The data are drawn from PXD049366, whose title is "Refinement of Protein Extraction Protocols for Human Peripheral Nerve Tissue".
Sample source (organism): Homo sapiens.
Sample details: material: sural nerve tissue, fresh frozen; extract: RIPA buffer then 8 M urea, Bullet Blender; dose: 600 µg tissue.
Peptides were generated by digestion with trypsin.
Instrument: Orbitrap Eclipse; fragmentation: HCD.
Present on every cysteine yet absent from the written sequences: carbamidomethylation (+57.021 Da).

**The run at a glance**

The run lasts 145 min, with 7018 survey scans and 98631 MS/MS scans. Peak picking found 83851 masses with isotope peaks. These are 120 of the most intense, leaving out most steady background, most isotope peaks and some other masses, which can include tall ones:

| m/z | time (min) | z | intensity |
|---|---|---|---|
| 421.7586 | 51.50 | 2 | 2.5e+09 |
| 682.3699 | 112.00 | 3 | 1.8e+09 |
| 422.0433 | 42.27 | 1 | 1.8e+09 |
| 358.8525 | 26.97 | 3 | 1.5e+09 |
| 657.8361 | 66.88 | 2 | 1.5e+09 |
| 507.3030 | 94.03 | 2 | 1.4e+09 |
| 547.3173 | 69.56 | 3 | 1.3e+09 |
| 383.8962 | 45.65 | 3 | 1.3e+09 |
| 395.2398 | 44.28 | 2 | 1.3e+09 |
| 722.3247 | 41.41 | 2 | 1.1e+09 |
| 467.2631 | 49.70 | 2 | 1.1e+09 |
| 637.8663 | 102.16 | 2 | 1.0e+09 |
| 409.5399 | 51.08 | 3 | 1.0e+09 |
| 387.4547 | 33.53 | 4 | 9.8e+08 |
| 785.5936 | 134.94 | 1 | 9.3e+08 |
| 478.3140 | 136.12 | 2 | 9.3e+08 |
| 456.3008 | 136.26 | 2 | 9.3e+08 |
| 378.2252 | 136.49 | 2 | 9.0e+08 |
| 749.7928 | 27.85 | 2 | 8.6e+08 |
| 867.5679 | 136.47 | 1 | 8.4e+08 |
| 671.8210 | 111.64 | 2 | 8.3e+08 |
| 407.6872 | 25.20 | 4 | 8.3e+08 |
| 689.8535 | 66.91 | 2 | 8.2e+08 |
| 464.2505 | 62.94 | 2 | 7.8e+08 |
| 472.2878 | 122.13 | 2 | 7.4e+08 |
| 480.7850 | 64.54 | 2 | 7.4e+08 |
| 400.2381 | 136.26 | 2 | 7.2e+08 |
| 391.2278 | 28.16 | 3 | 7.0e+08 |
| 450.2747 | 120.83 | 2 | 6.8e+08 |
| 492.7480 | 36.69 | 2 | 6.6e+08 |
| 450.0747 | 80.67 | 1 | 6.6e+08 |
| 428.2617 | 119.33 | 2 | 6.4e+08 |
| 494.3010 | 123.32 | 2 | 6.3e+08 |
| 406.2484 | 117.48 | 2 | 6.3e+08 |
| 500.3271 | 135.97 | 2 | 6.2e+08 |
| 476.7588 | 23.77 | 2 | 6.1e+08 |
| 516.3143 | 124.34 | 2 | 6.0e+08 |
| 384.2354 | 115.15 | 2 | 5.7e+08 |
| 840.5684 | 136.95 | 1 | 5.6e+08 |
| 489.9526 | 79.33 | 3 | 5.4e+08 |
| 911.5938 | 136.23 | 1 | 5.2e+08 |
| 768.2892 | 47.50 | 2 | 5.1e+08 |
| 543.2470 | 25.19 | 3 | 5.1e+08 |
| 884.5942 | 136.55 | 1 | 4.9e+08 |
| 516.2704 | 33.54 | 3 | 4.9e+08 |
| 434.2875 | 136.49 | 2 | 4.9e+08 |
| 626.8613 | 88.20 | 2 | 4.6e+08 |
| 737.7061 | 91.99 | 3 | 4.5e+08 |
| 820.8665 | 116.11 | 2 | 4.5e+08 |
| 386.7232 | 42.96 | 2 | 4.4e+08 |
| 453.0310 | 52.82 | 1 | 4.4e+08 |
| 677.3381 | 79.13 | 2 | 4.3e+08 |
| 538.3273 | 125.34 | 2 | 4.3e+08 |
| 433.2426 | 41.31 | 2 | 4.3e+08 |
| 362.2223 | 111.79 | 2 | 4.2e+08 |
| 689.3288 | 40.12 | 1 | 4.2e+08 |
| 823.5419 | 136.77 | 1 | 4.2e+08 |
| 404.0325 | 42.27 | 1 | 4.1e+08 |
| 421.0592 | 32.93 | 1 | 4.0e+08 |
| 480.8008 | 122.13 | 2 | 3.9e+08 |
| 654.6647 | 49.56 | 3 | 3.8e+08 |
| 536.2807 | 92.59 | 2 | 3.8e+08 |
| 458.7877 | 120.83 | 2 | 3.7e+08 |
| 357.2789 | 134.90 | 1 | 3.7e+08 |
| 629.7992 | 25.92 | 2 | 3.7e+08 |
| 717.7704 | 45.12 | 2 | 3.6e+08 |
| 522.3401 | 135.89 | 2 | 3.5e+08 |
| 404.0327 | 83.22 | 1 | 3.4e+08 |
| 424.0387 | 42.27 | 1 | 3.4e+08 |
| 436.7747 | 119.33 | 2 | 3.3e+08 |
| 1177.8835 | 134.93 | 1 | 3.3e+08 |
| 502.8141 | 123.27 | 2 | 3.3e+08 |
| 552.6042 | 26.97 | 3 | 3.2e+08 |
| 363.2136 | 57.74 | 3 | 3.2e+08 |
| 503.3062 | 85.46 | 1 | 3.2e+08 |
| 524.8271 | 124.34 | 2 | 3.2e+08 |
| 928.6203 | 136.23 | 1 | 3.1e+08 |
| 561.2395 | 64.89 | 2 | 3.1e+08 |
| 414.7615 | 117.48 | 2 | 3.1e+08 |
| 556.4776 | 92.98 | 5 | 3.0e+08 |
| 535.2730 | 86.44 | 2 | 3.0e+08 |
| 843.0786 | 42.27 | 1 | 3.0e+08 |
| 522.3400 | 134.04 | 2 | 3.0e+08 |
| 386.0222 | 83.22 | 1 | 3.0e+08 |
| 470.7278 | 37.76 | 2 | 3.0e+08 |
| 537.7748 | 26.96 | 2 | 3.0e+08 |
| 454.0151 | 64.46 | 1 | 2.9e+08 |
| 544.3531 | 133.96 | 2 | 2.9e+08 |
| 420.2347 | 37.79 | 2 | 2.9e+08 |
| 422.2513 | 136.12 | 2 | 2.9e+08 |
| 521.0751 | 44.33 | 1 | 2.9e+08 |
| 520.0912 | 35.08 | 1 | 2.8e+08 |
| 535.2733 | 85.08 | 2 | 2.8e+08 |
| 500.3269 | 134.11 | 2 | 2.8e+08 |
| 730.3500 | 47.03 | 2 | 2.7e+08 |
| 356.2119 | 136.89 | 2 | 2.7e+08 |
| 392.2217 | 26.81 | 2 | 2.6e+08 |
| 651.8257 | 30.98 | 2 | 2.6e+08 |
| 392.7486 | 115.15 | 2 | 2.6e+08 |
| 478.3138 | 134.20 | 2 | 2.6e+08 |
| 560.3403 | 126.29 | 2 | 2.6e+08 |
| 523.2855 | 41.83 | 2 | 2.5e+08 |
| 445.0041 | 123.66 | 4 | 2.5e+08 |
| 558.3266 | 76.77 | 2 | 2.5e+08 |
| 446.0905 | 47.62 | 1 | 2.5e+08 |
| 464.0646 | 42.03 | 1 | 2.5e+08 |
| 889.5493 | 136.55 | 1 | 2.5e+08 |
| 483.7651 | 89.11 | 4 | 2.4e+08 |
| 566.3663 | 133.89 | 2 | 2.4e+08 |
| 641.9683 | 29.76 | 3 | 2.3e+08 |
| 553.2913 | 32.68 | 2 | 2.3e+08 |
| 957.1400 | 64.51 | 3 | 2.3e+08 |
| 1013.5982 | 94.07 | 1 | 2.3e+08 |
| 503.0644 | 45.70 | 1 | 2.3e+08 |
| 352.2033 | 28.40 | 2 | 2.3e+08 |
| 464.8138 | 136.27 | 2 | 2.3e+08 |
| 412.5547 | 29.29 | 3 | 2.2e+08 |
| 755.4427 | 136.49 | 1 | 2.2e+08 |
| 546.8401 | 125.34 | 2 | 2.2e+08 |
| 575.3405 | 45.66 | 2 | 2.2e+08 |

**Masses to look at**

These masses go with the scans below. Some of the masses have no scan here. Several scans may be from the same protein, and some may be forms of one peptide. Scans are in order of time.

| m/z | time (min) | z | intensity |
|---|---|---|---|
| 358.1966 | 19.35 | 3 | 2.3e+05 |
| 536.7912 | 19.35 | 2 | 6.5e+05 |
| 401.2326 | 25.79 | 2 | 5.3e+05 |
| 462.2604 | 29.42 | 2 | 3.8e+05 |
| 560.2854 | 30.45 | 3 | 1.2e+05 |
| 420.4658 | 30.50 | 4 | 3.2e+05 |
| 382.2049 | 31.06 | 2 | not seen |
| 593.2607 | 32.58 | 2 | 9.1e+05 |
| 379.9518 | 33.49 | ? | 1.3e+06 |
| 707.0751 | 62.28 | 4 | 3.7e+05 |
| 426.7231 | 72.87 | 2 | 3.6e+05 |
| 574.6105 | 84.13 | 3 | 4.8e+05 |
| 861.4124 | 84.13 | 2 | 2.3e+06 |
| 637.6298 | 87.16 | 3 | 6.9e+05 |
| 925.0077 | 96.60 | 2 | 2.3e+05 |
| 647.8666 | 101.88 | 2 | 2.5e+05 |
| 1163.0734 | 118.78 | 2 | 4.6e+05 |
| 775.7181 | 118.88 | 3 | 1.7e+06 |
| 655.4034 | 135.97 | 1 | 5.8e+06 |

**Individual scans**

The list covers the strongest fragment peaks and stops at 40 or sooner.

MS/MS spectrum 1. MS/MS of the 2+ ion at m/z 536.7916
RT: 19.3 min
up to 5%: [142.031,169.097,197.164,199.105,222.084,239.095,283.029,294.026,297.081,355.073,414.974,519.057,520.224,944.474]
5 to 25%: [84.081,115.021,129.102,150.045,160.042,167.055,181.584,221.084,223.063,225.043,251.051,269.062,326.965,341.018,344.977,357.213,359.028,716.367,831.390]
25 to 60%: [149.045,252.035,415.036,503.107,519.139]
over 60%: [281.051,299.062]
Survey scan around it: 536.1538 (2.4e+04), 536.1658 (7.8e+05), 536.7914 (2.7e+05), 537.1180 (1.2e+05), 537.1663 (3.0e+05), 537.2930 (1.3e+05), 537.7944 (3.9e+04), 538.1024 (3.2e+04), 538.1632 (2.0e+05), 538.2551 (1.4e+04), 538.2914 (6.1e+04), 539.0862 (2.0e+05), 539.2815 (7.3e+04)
Peptide: KLDPAQSASR [90%]
Annotation:
716.367 y7
831.390 y8
944.474 y9
357.213 b3
84.081 Imm-K-NH3

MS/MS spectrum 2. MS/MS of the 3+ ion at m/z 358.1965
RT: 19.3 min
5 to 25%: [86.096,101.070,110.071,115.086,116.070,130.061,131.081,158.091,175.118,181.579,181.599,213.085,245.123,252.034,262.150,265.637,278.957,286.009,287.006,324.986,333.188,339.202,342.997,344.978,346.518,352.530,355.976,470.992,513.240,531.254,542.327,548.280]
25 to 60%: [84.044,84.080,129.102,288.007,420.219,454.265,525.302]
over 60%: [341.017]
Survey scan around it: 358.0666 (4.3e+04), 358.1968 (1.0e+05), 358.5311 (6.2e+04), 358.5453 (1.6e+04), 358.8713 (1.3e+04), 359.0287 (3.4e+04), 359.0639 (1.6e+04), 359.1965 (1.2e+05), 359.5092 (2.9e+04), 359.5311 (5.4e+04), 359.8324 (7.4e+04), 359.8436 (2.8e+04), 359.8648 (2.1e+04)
Peptide: KLDPAQSASR [99%]
Annotation:
175.118 y1
262.150 y2
333.188 y3
420.219 y4
548.280 y5
454.265 b4
525.302 b5
158.091 y1-NH3
245.123 y2-NH3
531.254 y5-NH3
265.637 y5-H2O++
339.202 b3-H2O
84.044 Imm-Q-NH3
84.080 Imm-K-NH3
86.096 Imm-L/I
101.070 Imm-Q

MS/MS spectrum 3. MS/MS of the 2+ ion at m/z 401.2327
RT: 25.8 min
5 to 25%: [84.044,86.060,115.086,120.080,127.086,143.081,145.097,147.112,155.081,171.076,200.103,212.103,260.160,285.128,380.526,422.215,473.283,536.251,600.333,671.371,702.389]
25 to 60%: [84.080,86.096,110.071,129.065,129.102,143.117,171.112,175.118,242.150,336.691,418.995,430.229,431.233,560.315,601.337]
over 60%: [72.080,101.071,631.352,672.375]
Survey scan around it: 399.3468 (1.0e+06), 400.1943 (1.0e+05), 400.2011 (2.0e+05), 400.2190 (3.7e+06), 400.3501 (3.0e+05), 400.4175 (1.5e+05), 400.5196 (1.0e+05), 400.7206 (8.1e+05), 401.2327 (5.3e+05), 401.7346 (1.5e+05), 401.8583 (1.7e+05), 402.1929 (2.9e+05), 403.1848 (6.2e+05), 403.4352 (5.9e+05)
Peptide: VAASALNR [99%]
Annotation:
175.118 y1
473.283 y4
560.315 y5
631.352 y6
702.389 y7
171.112 b2
242.150 b3
143.117 a2
72.080 Imm-V
86.096 Imm-L/I

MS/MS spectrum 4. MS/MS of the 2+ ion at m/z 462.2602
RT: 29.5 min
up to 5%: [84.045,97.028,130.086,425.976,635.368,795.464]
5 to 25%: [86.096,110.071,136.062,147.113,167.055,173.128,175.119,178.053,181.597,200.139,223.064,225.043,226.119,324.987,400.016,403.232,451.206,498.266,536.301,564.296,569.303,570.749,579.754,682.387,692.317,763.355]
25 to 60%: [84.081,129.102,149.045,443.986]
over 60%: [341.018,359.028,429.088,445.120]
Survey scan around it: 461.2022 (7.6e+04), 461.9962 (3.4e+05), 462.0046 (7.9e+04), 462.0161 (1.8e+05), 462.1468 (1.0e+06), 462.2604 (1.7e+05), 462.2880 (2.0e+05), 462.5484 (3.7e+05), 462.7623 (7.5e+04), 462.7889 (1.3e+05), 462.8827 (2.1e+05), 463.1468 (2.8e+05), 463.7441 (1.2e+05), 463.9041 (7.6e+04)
Peptide: RMYIVNK [90%]
Annotation:
147.113 y1
451.206 b3
564.296 b4
129.102 y1-H2O
130.086 y1-NH3
536.301 a4
84.081 Imm-K-NH3
86.096 Imm-L/I

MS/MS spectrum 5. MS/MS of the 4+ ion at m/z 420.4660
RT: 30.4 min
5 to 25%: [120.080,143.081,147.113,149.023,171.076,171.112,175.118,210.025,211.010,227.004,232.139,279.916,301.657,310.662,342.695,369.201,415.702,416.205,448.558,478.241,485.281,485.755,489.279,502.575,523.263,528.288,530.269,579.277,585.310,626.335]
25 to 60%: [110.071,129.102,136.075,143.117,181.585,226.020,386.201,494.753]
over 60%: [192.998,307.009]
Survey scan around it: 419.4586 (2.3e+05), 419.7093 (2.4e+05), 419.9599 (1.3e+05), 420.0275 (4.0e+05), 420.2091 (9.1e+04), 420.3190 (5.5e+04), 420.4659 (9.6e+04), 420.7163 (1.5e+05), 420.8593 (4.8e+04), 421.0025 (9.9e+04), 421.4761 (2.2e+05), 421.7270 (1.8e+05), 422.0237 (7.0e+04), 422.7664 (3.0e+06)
Peptide: VQHASPAGAYAHTVNR [90%]
Annotation:
175.118 y1
489.279 y4
626.335 y5
494.753 y9++
530.269 y10++
386.201 y11+++
523.263 b5
310.662 b6++
301.657 b6-H2O++
110.071 Imm-H
136.075 Imm-Y

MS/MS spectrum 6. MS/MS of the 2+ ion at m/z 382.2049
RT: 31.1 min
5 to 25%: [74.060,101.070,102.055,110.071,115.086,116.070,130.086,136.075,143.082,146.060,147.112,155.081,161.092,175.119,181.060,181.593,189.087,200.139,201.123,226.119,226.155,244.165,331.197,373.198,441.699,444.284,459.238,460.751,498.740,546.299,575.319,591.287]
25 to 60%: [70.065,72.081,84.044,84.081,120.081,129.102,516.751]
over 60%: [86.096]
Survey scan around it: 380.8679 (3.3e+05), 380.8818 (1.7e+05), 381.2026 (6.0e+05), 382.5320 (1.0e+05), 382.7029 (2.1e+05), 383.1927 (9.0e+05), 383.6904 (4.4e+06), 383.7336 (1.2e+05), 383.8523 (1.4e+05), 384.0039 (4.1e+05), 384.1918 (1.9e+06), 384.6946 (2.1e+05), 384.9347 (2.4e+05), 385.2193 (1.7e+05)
Peptide: TSMLSPK [99%]
Annotation:
147.112 y1
244.165 y2
331.197 y3
444.284 y4
575.319 y5
189.087 b2
129.102 y1-H2O
130.086 y1-NH3
226.155 y2-H2O
74.060 a1
161.092 a2
373.198 p-H2O++
70.065 Imm-P
84.081 Imm-K-NH3
86.096 Imm-L/I

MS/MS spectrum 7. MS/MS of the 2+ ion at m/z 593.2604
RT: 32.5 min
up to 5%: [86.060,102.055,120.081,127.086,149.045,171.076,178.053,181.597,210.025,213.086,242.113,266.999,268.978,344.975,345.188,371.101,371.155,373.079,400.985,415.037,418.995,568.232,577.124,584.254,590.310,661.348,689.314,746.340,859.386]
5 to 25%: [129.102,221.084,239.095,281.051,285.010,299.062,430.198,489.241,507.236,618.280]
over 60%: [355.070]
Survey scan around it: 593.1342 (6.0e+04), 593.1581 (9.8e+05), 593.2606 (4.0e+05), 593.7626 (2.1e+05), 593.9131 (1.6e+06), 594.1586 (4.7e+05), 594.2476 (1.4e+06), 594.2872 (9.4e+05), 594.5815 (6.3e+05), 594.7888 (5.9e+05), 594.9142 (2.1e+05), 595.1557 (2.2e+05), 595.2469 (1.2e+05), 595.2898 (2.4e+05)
Peptide: (-17.03)-QQAQEENEAR [60%]
Annotation:
489.241 y4
618.280 y5
568.232 b5
584.254 p-H2O++
102.055 Imm-E

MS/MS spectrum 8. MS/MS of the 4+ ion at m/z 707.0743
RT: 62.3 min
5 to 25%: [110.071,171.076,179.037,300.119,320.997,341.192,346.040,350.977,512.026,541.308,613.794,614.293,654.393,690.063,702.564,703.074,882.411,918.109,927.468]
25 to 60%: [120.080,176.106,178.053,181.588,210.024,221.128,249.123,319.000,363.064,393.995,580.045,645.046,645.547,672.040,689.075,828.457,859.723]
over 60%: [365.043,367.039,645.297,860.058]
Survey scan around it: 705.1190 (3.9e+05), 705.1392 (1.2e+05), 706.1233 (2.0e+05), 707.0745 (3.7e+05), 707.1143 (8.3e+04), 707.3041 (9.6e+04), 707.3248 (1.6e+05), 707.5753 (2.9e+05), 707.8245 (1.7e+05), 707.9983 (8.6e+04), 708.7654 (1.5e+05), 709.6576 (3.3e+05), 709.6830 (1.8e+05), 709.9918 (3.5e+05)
Peptide: FTPTETNKAEQCCEETASSISLHGK [60%]
Annotation:
341.192 y3
541.308 y5
654.393 y6
828.457 y8
859.723 y23+++
645.046 y23++++
249.123 b2
221.128 a2
702.564 p-H2O++++
110.071 Imm-H
120.080 Imm-F
645.297 y23++++ 13C
645.547 y23++++ 13C2
860.058 y23+++ 13C

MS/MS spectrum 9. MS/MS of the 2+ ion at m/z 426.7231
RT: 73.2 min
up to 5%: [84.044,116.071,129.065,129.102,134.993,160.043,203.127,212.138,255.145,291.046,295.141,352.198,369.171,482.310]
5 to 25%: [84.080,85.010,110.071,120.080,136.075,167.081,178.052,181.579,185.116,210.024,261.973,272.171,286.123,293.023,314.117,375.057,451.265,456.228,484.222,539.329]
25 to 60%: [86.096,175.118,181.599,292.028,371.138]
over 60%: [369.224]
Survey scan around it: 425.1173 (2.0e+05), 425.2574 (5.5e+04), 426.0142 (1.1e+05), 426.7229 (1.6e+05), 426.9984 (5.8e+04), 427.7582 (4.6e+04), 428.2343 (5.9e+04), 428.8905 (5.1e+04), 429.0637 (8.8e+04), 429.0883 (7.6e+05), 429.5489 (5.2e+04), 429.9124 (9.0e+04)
Peptide: (-17.03)-QMAGLPPR [99%]
Annotation:
175.118 y1
272.171 y2
369.224 y3
482.310 y4
539.329 y5
314.117 b3
371.138 b4
484.222 b5
255.145 y2-NH3
352.198 y3-NH3
84.044 a1
286.123 a3
456.228 a5
129.065 int(AG)
86.096 Imm-L/I

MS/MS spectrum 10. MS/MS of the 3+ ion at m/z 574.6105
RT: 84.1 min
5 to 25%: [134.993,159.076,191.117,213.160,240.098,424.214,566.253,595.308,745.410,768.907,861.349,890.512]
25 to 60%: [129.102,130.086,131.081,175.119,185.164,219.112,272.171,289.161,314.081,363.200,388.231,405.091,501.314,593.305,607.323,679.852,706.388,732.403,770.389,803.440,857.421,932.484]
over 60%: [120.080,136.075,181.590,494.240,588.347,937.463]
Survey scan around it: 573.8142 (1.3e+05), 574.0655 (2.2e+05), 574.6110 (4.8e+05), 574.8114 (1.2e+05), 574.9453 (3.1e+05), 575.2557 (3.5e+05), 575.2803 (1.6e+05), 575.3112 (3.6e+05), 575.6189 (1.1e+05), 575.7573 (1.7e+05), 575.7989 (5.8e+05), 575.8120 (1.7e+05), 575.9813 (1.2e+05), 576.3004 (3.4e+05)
Peptide: SAYGGLQTSSYLMSTR [90%]
Annotation:
175.119 y1
363.200 y3
494.240 y4
607.323 y5
770.389 y6
857.421 y7
159.076 b2
131.081 a2
136.075 Imm-Y

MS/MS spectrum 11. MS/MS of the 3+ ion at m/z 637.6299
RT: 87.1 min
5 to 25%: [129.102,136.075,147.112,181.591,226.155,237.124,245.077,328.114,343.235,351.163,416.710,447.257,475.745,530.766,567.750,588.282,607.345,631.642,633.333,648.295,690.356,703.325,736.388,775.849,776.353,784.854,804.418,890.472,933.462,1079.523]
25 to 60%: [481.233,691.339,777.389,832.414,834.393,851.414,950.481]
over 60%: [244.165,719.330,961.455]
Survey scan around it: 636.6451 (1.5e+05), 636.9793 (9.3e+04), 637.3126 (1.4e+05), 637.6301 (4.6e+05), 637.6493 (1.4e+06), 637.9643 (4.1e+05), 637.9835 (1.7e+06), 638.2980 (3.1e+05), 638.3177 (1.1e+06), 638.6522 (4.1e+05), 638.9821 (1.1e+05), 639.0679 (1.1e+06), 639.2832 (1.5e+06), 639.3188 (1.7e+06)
Peptide: QDAKACAEM(+15.99)ISTWVER [65%]
Annotation:
690.356 y5
777.389 y6
890.472 y7
834.393 y14++
567.750 b10++

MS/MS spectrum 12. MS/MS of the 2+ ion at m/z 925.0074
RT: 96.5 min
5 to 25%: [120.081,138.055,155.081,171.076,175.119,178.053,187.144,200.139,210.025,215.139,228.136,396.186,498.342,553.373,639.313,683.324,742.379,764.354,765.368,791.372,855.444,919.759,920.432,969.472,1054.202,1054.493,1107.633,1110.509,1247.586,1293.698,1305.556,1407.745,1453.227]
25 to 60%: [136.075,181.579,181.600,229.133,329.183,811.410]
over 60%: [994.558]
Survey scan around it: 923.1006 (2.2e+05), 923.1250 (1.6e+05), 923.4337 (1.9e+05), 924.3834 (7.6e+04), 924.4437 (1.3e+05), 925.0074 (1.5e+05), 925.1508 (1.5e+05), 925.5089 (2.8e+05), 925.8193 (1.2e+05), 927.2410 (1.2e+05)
Peptide: TLNIN(+0.98)GQIPTGEGPPLVK [50%] / TLNINGQ(+0.98)IPTGEGPPLVK [40%]
The doubt is over which residue is modified.
Annotation for the leading candidate:
553.373 y5
994.558 y10
1107.633 y11
1407.745 y14
215.139 b2
329.183 b3
742.379 b7
855.444 b8
187.144 a2

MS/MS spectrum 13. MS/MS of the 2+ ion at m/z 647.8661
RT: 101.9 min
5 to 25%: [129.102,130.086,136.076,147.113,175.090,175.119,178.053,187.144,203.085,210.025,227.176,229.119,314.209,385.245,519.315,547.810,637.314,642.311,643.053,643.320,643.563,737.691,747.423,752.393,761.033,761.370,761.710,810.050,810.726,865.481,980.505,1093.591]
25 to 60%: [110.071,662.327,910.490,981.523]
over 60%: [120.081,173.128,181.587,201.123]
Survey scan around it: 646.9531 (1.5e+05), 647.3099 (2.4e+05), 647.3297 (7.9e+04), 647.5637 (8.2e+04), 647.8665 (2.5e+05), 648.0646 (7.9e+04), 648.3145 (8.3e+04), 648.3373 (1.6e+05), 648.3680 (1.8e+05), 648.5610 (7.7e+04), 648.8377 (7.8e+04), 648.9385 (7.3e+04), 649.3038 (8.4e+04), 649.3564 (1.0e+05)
Peptide: SLLAYDLGLTTK [99%]
Annotation:
147.113 y1
519.315 y5
747.423 y7
910.490 y8
981.523 y9
547.810 y10++
201.123 b2
314.209 b3
385.245 b4
129.102 y1-H2O
130.086 y1-NH3
173.128 a2
136.076 Imm-Y
Probably mixed in: MALDIEIATYR, charge 2, m/z 648.34; its peaks: y1 175.119, b2 203.085, y6 752.393, y7 865.481, y8 980.505, y9 1093.591

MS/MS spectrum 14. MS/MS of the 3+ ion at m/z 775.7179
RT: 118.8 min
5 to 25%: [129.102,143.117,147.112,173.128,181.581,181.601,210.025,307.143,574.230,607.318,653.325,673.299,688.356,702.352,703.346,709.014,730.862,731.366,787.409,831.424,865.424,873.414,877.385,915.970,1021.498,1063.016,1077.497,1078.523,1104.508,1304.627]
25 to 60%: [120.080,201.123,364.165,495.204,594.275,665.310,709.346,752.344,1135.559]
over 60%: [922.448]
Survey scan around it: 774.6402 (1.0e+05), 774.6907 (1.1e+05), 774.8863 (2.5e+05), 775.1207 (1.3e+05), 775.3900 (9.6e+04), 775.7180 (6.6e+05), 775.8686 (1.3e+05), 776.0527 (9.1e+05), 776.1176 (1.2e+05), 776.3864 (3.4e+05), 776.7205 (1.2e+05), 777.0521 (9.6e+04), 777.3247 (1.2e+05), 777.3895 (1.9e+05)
Peptide: VTPGSTCAVFGLGGVGLSAVMGCK [99%]
Annotation:
147.112 y1
307.143 y2
364.165 y3
495.204 y4
594.275 y5
665.310 y6
752.344 y7
865.424 y8
922.448 y9
1135.559 y12
1063.016 y22++
709.014 y22+++
201.123 b2
873.414 b9
1077.497 b11
1304.627 b14
129.102 y1-H2O
173.128 a2
574.230 int(PGSTCA)
120.080 Imm-F
709.346 y22+++ 13C

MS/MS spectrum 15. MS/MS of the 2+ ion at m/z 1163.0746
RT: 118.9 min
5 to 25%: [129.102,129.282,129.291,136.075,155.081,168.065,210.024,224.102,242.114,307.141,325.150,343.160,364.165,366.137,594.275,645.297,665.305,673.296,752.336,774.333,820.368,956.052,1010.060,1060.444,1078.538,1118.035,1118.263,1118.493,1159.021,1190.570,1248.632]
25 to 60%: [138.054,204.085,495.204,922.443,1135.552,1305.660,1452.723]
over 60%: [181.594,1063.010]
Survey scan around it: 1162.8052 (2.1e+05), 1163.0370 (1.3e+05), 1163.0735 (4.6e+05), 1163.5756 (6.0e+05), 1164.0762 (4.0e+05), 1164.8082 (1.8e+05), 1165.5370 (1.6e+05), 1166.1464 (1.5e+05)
Same neutral mass as scan 14, at another charge and at about the same time. Recurring here: scan 14's y3, y4, y5, y6, y7, y9, y12 and y22++.
Peptide: VTPGSTCAVFGLGGVGLSAVMGCK [99%]
Annotation:
307.141 y2
364.165 y3
495.204 y4
594.275 y5
665.305 y6
752.336 y7
922.443 y9
1078.538 y11
1135.552 y12
1248.632 y13
1305.660 y14
1452.723 y15
1063.010 y22++
774.333 b8
1190.570 b12
129.102 y1-H2O
155.081 int(PG)
224.102 int(PGS-H2O)
242.114 int(PGS)
343.160 int(TPGS)

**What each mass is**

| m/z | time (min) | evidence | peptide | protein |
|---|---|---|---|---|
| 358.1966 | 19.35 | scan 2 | KLDPAQSASR | SPTAN1 |
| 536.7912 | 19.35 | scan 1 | KLDPAQSASR | SPTAN1 |
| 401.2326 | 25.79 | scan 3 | VAASALNR | TP53I3 |
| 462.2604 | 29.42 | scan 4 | RMYIVNK | MFAP5 |
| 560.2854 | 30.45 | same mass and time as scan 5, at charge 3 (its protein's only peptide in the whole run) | VQHASPAGAYAHTVNR | ALPG (rests on one peptide) |
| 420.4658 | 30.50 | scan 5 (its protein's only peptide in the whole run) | VQHASPAGAYAHTVNR | ALPG (rests on one peptide) |
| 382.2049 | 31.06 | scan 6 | TSMLSPK | VPS35 |
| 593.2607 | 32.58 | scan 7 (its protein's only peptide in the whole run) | (-17.03)-QQAQEENEAR (uncertain) | DMRTA2, if the peptide is right (rests on one peptide) |
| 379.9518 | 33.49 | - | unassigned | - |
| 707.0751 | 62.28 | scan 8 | FTPTETNKAEQCCEETASSISLHGK (uncertain) | C9, if the peptide is right |
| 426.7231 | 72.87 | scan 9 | (-17.03)-QMAGLPPR | MFAP5 |
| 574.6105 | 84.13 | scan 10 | SAYGGLQTSSYLMSTR | NEFL |
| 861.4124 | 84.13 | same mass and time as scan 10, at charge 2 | SAYGGLQTSSYLMSTR | NEFL |
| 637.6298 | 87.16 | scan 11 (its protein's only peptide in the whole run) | QDAKACAEM(+15.99)ISTWVER (uncertain) | SERPINI2, if the peptide is right (rests on one peptide) |
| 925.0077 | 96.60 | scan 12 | TLNIN(+0.98)GQIPTGEGPPLVK (site uncertain) | EPB41 |
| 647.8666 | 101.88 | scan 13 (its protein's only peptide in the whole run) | SLLAYDLGLTTK | MNDA (rests on one peptide) |
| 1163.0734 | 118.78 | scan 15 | VTPGSTCAVFGLGGVGLSAVMGCK | ADH1B (or a close relative) |
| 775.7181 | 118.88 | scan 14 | VTPGSTCAVFGLGGVGLSAVMGCK | ADH1B (or a close relative) |
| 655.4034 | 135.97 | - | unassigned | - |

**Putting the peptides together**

- Scans 4 and 9: 2 peptides of Microfibrillar-associated protein 5 (MFAP5, Q13361). These scans cover residues 115-121 and 142-149 of its 173 residues.